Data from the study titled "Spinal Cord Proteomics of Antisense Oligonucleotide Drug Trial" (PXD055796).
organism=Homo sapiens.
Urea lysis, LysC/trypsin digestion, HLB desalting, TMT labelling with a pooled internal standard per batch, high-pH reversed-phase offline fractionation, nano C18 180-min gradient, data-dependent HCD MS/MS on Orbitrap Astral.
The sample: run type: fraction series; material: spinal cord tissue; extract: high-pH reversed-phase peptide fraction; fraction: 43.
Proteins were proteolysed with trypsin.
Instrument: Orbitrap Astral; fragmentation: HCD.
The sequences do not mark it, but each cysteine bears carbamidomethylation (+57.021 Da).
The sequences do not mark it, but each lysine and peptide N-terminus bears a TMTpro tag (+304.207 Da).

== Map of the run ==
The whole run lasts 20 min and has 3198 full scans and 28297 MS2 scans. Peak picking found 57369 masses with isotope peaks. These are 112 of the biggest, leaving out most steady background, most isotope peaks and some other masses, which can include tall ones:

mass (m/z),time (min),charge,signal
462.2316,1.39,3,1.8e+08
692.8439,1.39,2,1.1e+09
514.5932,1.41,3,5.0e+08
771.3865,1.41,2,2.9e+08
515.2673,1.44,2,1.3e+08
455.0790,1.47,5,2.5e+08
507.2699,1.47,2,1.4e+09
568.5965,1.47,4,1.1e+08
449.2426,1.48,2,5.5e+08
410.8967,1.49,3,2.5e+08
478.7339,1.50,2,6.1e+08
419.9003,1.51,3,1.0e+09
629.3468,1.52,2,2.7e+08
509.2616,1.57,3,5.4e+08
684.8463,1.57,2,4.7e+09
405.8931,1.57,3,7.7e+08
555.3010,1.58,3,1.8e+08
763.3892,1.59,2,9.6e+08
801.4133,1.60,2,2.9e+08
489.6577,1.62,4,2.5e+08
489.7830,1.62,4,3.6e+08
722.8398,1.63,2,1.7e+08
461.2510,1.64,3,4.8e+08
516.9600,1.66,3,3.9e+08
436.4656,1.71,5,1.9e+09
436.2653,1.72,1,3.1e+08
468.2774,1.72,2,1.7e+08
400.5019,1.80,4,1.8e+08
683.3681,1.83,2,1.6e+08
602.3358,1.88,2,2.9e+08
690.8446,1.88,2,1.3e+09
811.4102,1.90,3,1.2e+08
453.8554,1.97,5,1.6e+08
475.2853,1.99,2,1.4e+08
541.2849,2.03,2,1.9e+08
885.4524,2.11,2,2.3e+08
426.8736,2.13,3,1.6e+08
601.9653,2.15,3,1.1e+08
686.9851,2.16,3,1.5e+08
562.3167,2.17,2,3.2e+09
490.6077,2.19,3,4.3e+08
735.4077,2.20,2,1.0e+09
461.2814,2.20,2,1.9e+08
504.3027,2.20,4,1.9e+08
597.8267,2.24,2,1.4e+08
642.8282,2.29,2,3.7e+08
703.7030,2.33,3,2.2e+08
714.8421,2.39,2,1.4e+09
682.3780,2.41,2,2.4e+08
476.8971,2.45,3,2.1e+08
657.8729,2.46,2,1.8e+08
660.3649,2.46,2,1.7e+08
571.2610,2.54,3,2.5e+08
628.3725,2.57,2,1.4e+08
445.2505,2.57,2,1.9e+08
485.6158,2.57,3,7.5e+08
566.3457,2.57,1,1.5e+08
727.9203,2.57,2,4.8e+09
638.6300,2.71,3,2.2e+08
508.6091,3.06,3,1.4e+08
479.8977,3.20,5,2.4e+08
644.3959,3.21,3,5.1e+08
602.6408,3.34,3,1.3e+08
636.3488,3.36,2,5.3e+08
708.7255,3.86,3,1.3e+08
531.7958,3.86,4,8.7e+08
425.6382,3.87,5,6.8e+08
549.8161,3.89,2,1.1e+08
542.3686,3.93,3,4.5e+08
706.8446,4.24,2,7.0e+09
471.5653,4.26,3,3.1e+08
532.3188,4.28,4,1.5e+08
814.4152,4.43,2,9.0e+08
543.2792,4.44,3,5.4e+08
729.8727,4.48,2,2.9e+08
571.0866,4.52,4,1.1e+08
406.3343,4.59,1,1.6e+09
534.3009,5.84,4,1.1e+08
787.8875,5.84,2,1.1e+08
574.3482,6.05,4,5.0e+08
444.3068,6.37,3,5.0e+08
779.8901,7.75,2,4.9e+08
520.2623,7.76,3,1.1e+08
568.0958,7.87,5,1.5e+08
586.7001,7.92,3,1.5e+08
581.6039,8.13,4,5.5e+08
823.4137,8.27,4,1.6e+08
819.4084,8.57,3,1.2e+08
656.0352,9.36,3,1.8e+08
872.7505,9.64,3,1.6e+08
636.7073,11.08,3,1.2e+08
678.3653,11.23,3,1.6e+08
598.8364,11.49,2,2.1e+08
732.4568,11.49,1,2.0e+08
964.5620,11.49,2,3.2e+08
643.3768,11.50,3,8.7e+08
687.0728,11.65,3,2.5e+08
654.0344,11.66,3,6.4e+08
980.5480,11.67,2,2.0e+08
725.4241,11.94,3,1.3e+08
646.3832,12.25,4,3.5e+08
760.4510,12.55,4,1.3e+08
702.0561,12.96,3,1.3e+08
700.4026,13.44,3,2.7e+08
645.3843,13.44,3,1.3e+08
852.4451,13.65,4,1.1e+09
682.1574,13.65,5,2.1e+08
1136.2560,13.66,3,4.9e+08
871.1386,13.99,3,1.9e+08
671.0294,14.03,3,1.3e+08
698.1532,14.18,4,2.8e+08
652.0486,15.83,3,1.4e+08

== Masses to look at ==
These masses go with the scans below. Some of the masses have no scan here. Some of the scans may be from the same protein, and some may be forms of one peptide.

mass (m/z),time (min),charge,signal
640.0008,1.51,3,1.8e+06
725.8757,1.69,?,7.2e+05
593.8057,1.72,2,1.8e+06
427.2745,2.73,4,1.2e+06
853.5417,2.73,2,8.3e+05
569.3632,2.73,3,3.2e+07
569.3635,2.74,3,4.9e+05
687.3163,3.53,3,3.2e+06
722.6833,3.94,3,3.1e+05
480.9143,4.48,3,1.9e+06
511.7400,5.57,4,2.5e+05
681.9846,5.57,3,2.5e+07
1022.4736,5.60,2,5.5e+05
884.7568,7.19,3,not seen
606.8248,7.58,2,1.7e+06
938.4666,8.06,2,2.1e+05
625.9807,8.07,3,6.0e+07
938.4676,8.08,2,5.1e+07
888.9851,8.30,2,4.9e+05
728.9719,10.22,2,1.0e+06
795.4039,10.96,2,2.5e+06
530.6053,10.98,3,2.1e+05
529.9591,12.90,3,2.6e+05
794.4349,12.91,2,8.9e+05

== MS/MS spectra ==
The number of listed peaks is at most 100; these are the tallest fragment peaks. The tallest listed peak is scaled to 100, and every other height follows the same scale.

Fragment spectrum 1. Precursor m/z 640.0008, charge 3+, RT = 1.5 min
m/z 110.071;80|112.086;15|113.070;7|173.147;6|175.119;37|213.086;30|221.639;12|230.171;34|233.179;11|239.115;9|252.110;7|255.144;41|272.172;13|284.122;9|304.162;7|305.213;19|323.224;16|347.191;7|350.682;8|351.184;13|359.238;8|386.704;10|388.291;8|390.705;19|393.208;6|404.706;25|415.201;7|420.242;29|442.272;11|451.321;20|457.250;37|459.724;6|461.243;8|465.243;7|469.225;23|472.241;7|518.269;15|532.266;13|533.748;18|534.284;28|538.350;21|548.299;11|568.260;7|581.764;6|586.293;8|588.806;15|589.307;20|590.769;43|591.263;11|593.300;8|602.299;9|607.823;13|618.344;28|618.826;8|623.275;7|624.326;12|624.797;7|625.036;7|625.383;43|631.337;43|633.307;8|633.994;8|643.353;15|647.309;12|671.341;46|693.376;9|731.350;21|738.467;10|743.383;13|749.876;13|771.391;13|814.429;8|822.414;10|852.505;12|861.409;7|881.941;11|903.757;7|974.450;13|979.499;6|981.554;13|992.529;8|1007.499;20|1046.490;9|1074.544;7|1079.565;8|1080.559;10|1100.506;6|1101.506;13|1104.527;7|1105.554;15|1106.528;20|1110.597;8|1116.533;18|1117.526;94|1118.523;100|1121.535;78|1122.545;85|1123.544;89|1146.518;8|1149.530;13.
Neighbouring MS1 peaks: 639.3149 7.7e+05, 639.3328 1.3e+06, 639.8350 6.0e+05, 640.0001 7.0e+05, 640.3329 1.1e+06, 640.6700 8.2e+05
Assigned peaks: y1+ 451.321 | y2+ 538.350 | y3+ 625.383 | y4+ 738.467 | y5+ 852.505 | y6+ 981.554 | y7+ 1110.597 | y8++ 624.326 | y10++ 749.876 | b1+ 420.242 | b2+ 534.284 | b3+ 671.341 | b4++ 404.706 | b5++ 469.225 | b6++ 533.748 | b7++ 590.769 | b8++ 647.309 | b7-H2O++ 581.764 | a3+ 643.353 | parent-H2O+++ 633.994 | Imm-H 110.071 | whole tag 305.213
Top hit: N(+0.98)NHHEENISSK [0.98]
From: Spectrin alpha chain, non-erythrocytic 1 (SPTAN1, Q13813)

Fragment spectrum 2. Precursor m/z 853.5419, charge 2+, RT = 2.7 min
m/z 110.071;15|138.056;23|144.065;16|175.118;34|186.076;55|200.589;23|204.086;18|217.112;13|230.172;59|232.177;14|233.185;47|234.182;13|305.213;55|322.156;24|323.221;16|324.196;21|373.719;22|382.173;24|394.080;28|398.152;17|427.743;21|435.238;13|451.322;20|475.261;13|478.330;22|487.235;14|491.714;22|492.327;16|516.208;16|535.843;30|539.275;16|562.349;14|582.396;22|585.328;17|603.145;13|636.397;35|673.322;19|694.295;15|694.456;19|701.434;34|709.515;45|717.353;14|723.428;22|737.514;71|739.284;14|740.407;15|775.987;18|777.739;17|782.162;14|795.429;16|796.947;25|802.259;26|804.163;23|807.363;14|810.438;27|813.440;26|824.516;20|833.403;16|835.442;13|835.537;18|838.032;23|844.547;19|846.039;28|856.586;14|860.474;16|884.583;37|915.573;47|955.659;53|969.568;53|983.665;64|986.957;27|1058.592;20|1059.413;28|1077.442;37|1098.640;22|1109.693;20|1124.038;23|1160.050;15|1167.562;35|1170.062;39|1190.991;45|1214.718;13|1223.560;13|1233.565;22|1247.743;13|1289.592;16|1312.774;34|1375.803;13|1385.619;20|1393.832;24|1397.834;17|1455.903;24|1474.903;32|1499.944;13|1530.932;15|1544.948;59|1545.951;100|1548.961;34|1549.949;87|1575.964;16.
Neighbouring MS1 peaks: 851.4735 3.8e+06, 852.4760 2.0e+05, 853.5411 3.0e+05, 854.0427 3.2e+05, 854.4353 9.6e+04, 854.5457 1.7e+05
Assigned peaks: y1+ 451.322 | y3+ 636.397 | y4+ 723.428 | y6+ 969.568 | b1+ 737.514 | b2+ 884.583 | b3+ 983.665 | b4++ 535.843 | y2-NH3+ 562.349 | b5-H2O+ 1109.693 | a1+ 709.515 | a2+ 856.586 | a3+ 955.659 | parent-H2O++ 844.547 | whole tag 305.213
Top hit: KFVSGQK [0.90]
From: Cytochrome b-c1 complex subunit 2, mitochondrial (UQCRC2, P22695)

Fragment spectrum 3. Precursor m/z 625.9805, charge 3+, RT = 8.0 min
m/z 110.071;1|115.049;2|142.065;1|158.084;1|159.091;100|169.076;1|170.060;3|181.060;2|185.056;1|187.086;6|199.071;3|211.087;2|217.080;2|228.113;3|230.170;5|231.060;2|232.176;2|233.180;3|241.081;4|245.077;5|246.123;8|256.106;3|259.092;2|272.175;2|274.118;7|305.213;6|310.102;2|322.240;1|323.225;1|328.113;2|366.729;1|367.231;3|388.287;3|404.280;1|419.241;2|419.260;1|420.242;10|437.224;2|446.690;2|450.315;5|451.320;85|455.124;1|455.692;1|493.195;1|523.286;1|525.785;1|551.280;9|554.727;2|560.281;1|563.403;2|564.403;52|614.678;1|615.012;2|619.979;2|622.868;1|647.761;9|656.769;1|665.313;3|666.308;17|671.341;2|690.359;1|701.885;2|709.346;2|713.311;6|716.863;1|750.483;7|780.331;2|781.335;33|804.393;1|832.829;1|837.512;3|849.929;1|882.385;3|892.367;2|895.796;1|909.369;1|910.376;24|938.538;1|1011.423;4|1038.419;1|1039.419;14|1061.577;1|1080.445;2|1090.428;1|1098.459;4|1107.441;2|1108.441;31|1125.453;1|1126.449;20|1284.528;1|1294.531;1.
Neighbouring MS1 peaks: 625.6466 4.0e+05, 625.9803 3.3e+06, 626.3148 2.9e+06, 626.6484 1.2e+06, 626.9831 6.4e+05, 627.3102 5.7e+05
Assigned peaks: y1+ 451.320 | y2+ 564.403 | y3+ 750.483 | y4+ 837.512 | y4++ 419.260 | b1+ 420.242 | b2+ 551.280 | b3+ 666.308 | b4+ 781.335 | b5+ 910.376 | b6+ 1039.419 | b7+ 1126.449 | y3-NH3++ 367.231 | b5-H2O+ 892.367 | b7-H2O+ 1108.441 | b8-H2O+ 1294.531 | a2+ 523.286 | a5+ 882.385 | a6+ 1011.423 | a7+ 1098.459 | parent-H2O+++ 619.979 | ES-H2O internal 199.071 | ES internal 217.080 | DD internal 231.060 | EE-H2O internal 241.081 | DE internal 245.077 | SW-CO internal 246.123 | SW-H2O internal 256.106 | EE internal 259.092 | SW internal 274.118 | Imm-W 159.091 | whole tag 305.213
Top hit: DMDDEESWIK [0.99]
From: Spectrin alpha chain, non-erythrocytic 1 (SPTAN1, Q13813)

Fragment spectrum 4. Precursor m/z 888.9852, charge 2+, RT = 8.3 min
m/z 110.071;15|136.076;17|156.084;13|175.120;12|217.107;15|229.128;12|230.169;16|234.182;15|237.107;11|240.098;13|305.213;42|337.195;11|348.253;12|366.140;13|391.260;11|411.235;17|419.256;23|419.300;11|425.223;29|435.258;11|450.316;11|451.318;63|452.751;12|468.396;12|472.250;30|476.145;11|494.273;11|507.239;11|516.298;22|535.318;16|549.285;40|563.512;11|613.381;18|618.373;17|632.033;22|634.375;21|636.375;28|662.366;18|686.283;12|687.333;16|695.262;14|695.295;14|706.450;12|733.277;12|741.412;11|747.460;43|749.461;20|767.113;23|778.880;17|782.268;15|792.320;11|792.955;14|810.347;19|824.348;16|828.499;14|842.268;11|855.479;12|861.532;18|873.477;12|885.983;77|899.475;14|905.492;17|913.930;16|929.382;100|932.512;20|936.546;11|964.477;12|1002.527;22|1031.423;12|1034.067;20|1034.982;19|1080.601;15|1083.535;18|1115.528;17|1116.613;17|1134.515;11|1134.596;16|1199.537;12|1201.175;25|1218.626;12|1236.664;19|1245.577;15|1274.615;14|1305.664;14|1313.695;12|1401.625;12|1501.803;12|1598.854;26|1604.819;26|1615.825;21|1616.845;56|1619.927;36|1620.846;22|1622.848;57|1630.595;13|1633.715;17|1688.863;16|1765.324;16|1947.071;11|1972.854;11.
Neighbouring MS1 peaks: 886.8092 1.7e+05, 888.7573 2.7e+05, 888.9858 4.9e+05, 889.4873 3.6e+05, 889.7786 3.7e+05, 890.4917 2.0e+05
Assigned peaks: y1+ 175.120 | y8+ 873.477 | y9+ 1002.527 | b2+ 549.285 | b3+ 662.366 | b8+ 1218.626 | b9+ 1305.664 | y8-H2O+ 855.479 | a3+ 634.375 | whole tag 305.213
Top hit: EN(+0.98)LLEEQGSIALR [0.70]
From: Spectrin alpha chain, non-erythrocytic 1 (SPTAN1, Q13813), if the peptide is right

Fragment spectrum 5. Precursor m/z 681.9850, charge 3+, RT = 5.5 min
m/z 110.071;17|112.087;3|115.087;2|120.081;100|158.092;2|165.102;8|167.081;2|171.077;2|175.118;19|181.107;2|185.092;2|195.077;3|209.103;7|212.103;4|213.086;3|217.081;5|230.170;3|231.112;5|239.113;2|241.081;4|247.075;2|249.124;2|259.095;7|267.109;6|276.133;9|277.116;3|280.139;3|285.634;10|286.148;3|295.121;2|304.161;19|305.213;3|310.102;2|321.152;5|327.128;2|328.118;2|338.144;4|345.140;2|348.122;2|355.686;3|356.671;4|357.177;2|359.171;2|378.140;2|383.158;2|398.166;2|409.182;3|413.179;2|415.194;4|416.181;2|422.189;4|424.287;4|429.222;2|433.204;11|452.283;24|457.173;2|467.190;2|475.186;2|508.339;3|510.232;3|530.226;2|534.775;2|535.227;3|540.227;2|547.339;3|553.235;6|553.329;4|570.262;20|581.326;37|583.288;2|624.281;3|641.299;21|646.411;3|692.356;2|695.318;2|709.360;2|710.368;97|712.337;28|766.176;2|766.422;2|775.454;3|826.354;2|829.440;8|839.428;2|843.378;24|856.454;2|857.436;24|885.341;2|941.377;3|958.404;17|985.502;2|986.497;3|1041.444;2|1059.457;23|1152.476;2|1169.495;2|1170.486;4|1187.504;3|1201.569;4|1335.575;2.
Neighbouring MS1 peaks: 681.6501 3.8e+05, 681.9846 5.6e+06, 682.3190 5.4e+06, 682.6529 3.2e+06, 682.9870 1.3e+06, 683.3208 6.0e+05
Assigned peaks: y1+ 175.118 | y2+ 304.161 | y3+ 433.204 | y4+ 570.262 | y4++ 285.634 | y5+ 641.299 | y5++ 321.152 | y6+ 712.337 | y6++ 356.671 | y7+ 843.378 | y7++ 422.189 | y8+ 958.404 | y9+ 1059.457 | y9++ 530.226 | y10+ 1187.504 | b1+ 452.283 | b2+ 581.326 | b3+ 710.368 | b4+ 857.436 | b5+ 985.502 | b7+ 1201.569 | y1-NH3+ 158.092 | y2-H2O+ 286.148 | y3-H2O+ 415.194 | y3-NH3+ 416.181 | y4-NH3+ 553.235 | y7-NH3+ 826.354 | y8-NH3+ 941.377 | y9-H2O+ 1041.444 | y10-H2O+ 1169.495 | y10-NH3+ 1170.486 | b3-H2O+ 692.356 | b4-H2O+ 839.428 | a1+ 424.287 | a2+ 553.329 | a4+ 829.440 | AH-CO internal 181.107 | AH internal 209.103 | TD internal 217.081 | HE-CO internal 239.113 | DM internal 247.075 | EF-CO internal 249.124 | HE internal 267.109 | FQ internal 276.133 | EF internal 277.116 | AAH internal 280.139 | QTD-H2O internal 327.128 | AHE internal 338.144 | QTD internal 345.140 | TDM internal 348.122 | AAHE internal 409.182 | AHEE internal 467.190 | Imm-H 110.071 | Imm-R-NH3 112.087 | Imm-F 120.081 | whole tag 305.213 | b5+ 13C 986.497
Top hit: FEEFQTDMAAHEER [0.99]
From: Spectrin alpha chain, non-erythrocytic 1 (SPTAN1, Q13813)

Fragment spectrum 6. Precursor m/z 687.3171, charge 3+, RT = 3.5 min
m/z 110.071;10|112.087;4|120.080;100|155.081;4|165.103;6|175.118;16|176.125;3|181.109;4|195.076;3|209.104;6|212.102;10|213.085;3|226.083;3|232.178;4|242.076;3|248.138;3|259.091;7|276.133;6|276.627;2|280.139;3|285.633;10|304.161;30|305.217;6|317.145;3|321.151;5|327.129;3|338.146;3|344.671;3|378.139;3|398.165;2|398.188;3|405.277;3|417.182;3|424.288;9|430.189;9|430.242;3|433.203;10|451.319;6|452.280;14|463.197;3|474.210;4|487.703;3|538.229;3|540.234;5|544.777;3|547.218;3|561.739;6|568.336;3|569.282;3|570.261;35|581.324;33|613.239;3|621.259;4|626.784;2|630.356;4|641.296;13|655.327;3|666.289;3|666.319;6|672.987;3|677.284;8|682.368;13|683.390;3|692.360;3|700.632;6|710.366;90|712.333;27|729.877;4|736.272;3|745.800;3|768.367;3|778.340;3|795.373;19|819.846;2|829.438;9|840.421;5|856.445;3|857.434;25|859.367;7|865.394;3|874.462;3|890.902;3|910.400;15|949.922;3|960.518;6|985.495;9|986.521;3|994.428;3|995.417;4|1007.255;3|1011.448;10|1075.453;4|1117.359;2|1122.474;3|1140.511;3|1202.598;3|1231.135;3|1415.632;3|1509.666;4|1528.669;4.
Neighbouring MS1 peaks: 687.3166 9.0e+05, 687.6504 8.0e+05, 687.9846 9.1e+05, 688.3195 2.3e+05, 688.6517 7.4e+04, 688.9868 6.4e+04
Relative to scan 5, the neutral mass is about 16.00 Da heavier. Shared peaks include that scan's y1+, y2+, y3+, y4+, y4++, y5+, y5++ and y6+. Shifted by that mass, divided by the ion's charge: scan 5's y7+ to 859.367, y7++ to 430.189, y9+ to 1075.453, y9++ to 538.229.
Assigned peaks: y1+ 175.118 | y2+ 304.161 | y3+ 433.203 | y4+ 570.261 | y4++ 285.633 | y5+ 641.296 | y5++ 321.151 | y6+ 712.333 | y7+ 859.367 | y7++ 430.189 | y8++ 487.703 | y9+ 1075.453 | y9++ 538.229 | b1+ 452.280 | b2+ 581.324 | b3+ 710.366 | b4+ 857.434 | b5+ 985.495 | y4-H2O++ 276.627 | y7-CH4SO+ 795.373 | y7-CH4SO++ 398.188 | y8-CH4SO+ 910.400 | y9-CH4SO+ 1011.448 | b3-H2O+ 692.360 | a1+ 424.288 | a3+ 682.368 | a4+ 829.438 | AH-CO internal 181.109 | AH internal 209.104 | FQ-CO internal 248.138 | EE internal 259.091 | FQ internal 276.133 | AAH internal 280.139 | AHE internal 338.146 | Imm-H 110.071 | Imm-R-NH3 112.087 | Imm-F 120.080
Top hit: FEEFQTDM(+15.99)AAHEER [0.99]
From: Spectrin alpha chain, non-erythrocytic 1 (SPTAN1, Q13813)

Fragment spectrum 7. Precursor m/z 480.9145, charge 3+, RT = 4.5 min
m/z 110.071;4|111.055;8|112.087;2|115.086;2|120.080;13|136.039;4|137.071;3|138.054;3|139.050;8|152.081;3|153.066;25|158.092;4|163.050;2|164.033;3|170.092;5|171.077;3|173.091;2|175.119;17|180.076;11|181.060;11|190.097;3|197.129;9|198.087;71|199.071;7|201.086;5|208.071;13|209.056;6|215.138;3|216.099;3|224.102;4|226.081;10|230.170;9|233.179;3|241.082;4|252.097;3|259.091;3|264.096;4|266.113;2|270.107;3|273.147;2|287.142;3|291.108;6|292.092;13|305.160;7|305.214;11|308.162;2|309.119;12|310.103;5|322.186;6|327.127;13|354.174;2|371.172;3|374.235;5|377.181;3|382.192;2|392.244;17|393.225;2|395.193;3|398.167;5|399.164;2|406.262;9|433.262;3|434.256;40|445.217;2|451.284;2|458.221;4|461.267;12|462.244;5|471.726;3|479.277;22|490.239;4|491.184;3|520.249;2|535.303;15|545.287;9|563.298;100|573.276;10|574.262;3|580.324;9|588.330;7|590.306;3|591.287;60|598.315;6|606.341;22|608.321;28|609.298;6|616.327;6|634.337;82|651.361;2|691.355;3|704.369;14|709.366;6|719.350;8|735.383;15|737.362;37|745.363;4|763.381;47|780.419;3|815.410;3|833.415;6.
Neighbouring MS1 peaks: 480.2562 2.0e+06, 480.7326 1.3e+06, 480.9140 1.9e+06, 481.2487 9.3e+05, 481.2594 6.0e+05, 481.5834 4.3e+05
Assigned peaks: y1+ 175.119 | y2+ 322.186 | y3+ 393.225 | y4+ 462.244 | y5+ 591.287 | y6+ 704.369 | y7+ 833.415 | b1+ 392.244 | b2+ 479.277 | b3+ 608.321 | b4+ 737.362 | y1-NH3+ 158.092 | y2-NH3+ 305.160 | y4-NH3+ 445.217 | y5-H2O+ 573.276 | y5-NH3+ 574.262 | y5-H2O++ 287.142 | y7-H2O+ 815.410 | b2-H2O+ 461.267 | b3-H2O+ 590.306 | b4-H2O+ 719.350 | a2+ 451.284 | a3+ 580.324 | a4+ 709.366 | ES(-18.01)A-H2O internal 252.097 | ES(-18.01)A internal 270.107 | Imm-R-NH3 112.087 | Imm-F 120.080 | whole tag 305.214
Top hit: SSEEIES(-18.01)AFR [0.90]
From: Spectrin alpha chain, non-erythrocytic 1 (SPTAN1, Q13813)

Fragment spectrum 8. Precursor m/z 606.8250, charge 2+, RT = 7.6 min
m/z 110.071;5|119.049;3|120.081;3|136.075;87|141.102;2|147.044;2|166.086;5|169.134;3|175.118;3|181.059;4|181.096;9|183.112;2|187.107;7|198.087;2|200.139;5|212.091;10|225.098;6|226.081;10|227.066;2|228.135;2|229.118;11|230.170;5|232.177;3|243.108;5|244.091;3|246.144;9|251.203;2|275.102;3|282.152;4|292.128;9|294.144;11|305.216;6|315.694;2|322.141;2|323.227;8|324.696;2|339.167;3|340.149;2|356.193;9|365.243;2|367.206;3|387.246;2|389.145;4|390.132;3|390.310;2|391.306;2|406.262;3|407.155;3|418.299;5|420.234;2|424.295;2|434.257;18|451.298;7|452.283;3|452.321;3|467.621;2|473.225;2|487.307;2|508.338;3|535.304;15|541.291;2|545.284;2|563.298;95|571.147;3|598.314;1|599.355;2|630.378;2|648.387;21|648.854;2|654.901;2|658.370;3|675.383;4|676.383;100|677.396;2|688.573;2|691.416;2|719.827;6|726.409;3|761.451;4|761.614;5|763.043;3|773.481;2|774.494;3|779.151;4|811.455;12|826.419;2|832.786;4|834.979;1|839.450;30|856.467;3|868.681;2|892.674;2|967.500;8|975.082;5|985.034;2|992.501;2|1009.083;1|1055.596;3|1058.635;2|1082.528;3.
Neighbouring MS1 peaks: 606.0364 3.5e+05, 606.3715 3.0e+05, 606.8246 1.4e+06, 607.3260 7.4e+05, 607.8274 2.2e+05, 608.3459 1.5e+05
Assigned peaks: y2+ 246.144 | b1+ 434.257 | b2+ 563.298 | b3+ 676.383 | b4+ 839.450 | b5+ 967.500 | y2-H2O+ 228.135 | y2-NH3+ 229.118 | y3-H2O+ 356.193 | b2-H2O+ 545.284 | b3-H2O+ 658.370 | a1+ 406.262 | a2+ 535.304 | a3+ 648.387 | a4+ 811.455 | parent-NH3++ 598.314 | QN internal 243.108 | YQ internal 292.128 | Imm-Y 136.075 | whole tag 305.216
Top hit: EELYQNL [0.85]
From: Spectrin alpha chain, non-erythrocytic 1 (SPTAN1, Q13813)

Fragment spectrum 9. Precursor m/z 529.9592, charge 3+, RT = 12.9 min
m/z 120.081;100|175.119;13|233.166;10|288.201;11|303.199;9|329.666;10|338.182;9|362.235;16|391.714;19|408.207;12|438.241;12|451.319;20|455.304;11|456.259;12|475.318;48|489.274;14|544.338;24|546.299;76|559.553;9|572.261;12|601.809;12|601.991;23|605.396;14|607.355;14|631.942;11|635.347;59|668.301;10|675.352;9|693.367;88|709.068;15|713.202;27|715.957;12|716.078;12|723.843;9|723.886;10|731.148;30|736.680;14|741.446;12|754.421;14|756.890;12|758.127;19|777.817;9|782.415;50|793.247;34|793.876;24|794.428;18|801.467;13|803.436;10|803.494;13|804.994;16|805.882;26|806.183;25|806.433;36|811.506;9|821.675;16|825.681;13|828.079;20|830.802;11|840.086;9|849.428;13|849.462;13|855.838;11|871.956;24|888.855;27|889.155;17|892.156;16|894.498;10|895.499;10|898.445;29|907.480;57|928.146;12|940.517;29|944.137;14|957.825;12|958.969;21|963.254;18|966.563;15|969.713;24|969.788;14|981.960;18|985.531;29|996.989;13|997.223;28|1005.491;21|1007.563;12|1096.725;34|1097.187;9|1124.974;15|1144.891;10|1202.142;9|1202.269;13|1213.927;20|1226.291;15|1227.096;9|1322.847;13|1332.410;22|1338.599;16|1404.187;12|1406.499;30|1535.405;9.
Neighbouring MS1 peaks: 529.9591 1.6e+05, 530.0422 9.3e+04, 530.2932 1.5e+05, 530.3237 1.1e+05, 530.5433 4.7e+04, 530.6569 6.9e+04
Assigned peaks: y1+ 175.119 | y2+ 288.201 | y4+ 489.274 | y5+ 546.299 | y6+ 693.367 | b1+ 362.235 | b2+ 475.318 | b3+ 635.347 | b4+ 782.415 | b5+ 895.499 | y6-H2O+ 675.352 | y6-H2O++ 338.182 | a3+ 607.355 | a4+ 754.421 | parent++ 794.428 | Imm-F 120.081
Top hit: GLCFLFGSNLR [0.99]
From: Integrin alpha-M (ITGAM, P11215)

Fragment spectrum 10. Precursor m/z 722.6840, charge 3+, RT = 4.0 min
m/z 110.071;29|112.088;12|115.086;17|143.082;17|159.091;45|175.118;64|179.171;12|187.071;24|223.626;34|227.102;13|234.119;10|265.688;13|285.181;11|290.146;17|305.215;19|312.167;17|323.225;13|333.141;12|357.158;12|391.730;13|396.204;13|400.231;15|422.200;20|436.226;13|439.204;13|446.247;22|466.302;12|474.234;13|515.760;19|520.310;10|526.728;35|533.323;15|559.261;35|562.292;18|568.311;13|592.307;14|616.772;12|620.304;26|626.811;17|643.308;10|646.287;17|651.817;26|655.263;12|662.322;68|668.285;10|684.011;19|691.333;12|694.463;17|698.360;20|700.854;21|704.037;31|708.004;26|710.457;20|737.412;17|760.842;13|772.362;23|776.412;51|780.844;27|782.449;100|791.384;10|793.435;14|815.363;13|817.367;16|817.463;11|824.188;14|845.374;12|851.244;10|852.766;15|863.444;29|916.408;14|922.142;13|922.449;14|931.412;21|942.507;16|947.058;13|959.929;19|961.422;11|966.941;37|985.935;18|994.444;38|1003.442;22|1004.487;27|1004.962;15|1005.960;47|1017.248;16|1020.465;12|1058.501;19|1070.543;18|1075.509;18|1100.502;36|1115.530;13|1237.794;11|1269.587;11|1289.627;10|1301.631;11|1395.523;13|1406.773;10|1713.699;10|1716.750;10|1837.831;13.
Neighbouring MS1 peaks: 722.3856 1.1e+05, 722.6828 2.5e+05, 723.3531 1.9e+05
Assigned peaks: y1+ 175.118 | y2+ 290.146 | y3+ 446.247 | y3++ 223.626 | y9+ 1020.465 | y10++ 559.261 | y14++ 817.367 | b2+ 533.323 | b4+ 776.412 | b5+ 863.444 | y7-NH3+ 815.363 | y8-NH3+ 916.408 | y9-NH3+ 1003.442 | y10-NH3+ 1100.502 | y11-H2O++ 643.308 | Imm-R-NH3 112.088 | Imm-W 159.091 | whole tag 305.215
Top hit: LDNESWPSTAEADRDR [0.99]
From: Protein WWC3 (WWC3, Q9ULE0)

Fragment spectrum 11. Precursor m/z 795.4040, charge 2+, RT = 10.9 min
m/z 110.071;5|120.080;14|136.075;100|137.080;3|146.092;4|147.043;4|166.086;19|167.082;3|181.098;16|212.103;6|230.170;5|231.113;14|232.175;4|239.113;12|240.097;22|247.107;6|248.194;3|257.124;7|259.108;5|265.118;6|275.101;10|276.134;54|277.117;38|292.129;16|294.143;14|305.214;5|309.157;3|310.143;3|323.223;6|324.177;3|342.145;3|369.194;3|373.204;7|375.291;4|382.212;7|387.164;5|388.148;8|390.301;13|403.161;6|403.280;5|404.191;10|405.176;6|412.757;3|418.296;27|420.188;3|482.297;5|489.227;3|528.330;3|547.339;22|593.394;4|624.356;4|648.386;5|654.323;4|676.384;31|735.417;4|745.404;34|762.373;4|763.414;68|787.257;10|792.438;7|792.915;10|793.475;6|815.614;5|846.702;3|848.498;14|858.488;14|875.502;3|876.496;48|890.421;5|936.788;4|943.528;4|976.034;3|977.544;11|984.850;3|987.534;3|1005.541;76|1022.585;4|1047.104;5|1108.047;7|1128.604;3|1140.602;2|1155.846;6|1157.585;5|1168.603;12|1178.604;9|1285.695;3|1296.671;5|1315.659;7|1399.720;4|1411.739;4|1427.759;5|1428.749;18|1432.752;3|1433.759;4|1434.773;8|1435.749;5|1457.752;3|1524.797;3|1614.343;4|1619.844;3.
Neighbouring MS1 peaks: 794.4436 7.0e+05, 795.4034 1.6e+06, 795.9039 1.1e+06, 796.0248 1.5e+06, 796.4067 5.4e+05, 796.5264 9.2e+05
Assigned peaks: y1+ 166.086 | y2+ 294.143 | b1+ 418.296 | b2+ 547.339 | b3+ 676.384 | b4+ 763.414 | b5+ 876.496 | b6+ 1005.541 | b7+ 1168.603 | b8+ 1296.671 | y2-H2O+ 276.134 | y2-NH3+ 277.117 | y3-H2O+ 404.191 | y3-NH3+ 405.176 | b4-H2O+ 745.404 | b5-H2O+ 858.488 | b6-H2O+ 987.534 | a1+ 390.301 | a3+ 648.386 | a4+ 735.417 | a5+ 848.498 | a6+ 977.544 | a7+ 1140.602 | QQ internal 257.124 | YQ internal 292.129 | YQQ internal 420.188 | Imm-F 120.080 | Imm-Y 136.075 | whole tag 305.214 | Imm-Y 13C 137.080
Top hit: LEESLEYQQF [0.99]
From: Spectrin alpha chain, non-erythrocytic 1 (SPTAN1, Q13813)

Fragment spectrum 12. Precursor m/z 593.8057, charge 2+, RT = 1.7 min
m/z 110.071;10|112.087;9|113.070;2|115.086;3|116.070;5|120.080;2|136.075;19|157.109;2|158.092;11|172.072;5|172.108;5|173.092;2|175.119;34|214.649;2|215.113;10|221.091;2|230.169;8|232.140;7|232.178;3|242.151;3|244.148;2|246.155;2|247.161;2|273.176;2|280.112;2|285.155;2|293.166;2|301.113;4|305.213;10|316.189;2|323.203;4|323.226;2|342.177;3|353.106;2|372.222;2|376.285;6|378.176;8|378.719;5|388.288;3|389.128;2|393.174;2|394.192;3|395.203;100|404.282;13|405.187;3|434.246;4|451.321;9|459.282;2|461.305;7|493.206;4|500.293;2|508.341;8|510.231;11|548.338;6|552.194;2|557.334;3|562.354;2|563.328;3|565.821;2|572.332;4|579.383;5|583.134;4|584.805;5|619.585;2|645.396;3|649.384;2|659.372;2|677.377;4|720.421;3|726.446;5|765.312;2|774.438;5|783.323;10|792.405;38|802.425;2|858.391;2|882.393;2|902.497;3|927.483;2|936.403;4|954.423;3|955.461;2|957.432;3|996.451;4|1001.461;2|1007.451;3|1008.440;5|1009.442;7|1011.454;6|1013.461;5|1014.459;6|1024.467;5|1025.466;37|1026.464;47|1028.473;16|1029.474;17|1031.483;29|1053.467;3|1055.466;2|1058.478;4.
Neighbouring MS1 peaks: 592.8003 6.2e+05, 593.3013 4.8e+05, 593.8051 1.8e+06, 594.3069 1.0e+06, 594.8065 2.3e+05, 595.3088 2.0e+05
Assigned peaks: y1+ 175.119 | y2+ 232.140 | y3+ 395.203 | y4+ 510.231 | y7+ 783.323 | b1+ 404.282 | b2+ 461.305 | b3+ 548.338 | b4+ 677.377 | b5+ 792.405 | b6+ 955.461 | y1-H2O+ 157.109 | y1-NH3+ 158.092 | y2-NH3+ 215.113 | y3-NH3+ 378.176 | y4-NH3+ 493.206 | y7-H2O+ 765.312 | b4-H2O+ 659.372 | a1+ 376.285 | a4+ 649.384 | parent-H2O++ 584.805 | YG internal 221.091 | GSED internal 389.128 | Imm-R-NH3 112.087 | Imm-Y 136.075 | whole tag 305.213
Top hit: VGSEDYGR [0.99]
From: Spectrin alpha chain, non-erythrocytic 1 (SPTAN1, Q13813)

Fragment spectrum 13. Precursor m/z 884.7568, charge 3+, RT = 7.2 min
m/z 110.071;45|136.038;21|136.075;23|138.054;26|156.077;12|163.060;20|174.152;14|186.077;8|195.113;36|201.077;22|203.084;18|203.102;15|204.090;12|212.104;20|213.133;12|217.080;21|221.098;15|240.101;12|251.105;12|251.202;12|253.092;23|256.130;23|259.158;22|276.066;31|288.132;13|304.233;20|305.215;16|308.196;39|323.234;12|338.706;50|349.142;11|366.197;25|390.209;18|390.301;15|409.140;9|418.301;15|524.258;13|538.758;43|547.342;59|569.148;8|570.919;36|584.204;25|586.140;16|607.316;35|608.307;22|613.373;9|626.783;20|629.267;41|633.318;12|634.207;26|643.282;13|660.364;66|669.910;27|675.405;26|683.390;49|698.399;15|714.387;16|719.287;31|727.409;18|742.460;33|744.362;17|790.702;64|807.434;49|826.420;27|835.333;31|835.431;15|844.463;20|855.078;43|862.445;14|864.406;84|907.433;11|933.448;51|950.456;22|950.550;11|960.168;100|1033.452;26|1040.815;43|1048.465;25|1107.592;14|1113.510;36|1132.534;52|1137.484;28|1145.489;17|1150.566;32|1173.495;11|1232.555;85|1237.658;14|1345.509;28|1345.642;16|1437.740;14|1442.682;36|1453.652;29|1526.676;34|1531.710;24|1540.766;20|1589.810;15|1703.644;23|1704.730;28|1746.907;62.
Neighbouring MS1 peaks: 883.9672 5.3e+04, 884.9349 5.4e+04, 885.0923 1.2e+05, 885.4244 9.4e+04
Assigned peaks: y5+ 633.318 | y7+ 933.448 | y8+ 1048.465 | y10+ 1232.555 | y11+ 1345.642 | y12+ 1442.682 | b1+ 418.301 | b2+ 547.342 | b3+ 675.405 | b4+ 835.431 | b5+ 950.456 | b6+ 1113.510 | a1+ 390.301 | a4+ 807.434 | Imm-H 110.071 | Imm-Y 136.075 | whole tag 305.215
Top hit: IEQCDYPPLPSDHYSEELR [0.99]
From: Serine/threonine-protein kinase Nek7 (NEK7, Q8TDX7)

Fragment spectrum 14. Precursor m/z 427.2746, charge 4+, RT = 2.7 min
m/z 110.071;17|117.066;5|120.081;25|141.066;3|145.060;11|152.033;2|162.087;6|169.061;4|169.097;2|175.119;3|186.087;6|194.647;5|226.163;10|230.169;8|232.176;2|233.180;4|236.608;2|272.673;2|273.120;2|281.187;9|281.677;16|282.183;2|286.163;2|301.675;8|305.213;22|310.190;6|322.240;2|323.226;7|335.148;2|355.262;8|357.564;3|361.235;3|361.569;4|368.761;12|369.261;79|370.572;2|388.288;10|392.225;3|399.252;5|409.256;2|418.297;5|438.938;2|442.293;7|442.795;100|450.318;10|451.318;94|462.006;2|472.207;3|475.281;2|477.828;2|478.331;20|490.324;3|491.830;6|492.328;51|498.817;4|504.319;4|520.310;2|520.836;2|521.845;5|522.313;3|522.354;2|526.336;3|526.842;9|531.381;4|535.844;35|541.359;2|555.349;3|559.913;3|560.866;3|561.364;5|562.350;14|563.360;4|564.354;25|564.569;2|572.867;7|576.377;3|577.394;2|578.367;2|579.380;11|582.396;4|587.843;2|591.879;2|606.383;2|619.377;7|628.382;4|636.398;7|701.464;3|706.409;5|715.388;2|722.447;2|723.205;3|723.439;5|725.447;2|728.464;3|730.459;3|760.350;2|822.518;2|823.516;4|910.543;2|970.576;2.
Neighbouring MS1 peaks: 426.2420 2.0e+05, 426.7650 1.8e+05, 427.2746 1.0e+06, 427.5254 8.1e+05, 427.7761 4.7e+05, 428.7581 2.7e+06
Same neutral mass as scan 2, in a different charge state and at about the same time. Shared peaks include that scan's b4++, y1+ and y3+.
Assigned peaks: y1+ 451.318 | y1++ 226.163 | y2+ 579.380 | y3+ 636.398 | b1++ 369.261 | b2++ 442.795 | b3++ 492.328 | b4++ 535.844 | b5++ 564.354 | b6++ 628.382 | y2-H2O+ 561.364 | y2-NH3+ 562.350 | y2-NH3++ 281.677 | y3-NH3+ 619.377 | y3-NH3++ 310.190 | y4-NH3+ 706.409 | b4-H2O++ 526.842 | b5-H2O++ 555.349 | SG-CO internal 117.066 | SG internal 145.060 | GQ internal 186.087 | SGQ internal 273.120 | Imm-F 120.081 | whole tag 305.213
Top hit: KFVSGQK [0.98]
From: Cytochrome b-c1 complex subunit 2, mitochondrial (UQCRC2, P22695)

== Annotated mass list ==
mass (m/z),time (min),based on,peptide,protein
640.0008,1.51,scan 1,N(+0.98)NHHEENISSK,SPTAN1
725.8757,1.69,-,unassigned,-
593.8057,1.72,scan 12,VGSEDYGR,SPTAN1
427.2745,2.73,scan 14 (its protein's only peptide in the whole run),KFVSGQK,UQCRC2 (rests on one peptide)
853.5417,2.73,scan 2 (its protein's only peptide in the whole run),KFVSGQK,UQCRC2 (rests on one peptide)
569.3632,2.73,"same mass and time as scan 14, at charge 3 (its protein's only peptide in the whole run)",KFVSGQK,UQCRC2 (rests on one peptide)
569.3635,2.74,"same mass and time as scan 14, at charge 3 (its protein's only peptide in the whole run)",KFVSGQK,UQCRC2 (rests on one peptide)
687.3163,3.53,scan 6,FEEFQTDM(+15.99)AAHEER,SPTAN1
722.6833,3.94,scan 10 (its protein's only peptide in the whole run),LDNESWPSTAEADRDR,WWC3 (rests on one peptide)
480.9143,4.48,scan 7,SSEEIES(-18.01)AFR,SPTAN1
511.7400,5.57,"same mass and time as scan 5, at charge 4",FEEFQTDMAAHEER,SPTAN1
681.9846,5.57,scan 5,FEEFQTDMAAHEER,SPTAN1
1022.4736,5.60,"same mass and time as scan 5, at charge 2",FEEFQTDMAAHEER,SPTAN1
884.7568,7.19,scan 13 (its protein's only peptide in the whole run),IEQCDYPPLPSDHYSEELR,NEK7 (rests on one peptide)
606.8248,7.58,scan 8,EELYQNL,SPTAN1
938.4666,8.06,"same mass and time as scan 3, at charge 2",DMDDEESWIK,SPTAN1
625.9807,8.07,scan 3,DMDDEESWIK,SPTAN1
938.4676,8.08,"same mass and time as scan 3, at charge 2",DMDDEESWIK,SPTAN1
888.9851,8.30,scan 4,EN(+0.98)LLEEQGSIALR (uncertain),"SPTAN1, if the peptide is right"
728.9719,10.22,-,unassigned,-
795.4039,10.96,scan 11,LEESLEYQQF,SPTAN1
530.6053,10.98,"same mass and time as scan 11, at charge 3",LEESLEYQQF,SPTAN1
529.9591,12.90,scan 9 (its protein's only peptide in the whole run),GLCFLFGSNLR,ITGAM (rests on one peptide)
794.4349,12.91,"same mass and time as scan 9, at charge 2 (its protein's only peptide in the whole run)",GLCFLFGSNLR,ITGAM (rests on one peptide)

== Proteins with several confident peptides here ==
- Scans 1, 3, 5, 6, 7, 8, 11 and 12: 7 peptides of Spectrin alpha chain, non-erythrocytic 1 (SPTAN1, Q13813). These scans cover residues 191-204, 1772-1781, 1787-1794, 1866-1875, 1940-1950, 2405-2414 and 2427-2433 of its 2472 residues. Scan 4 may belong here too.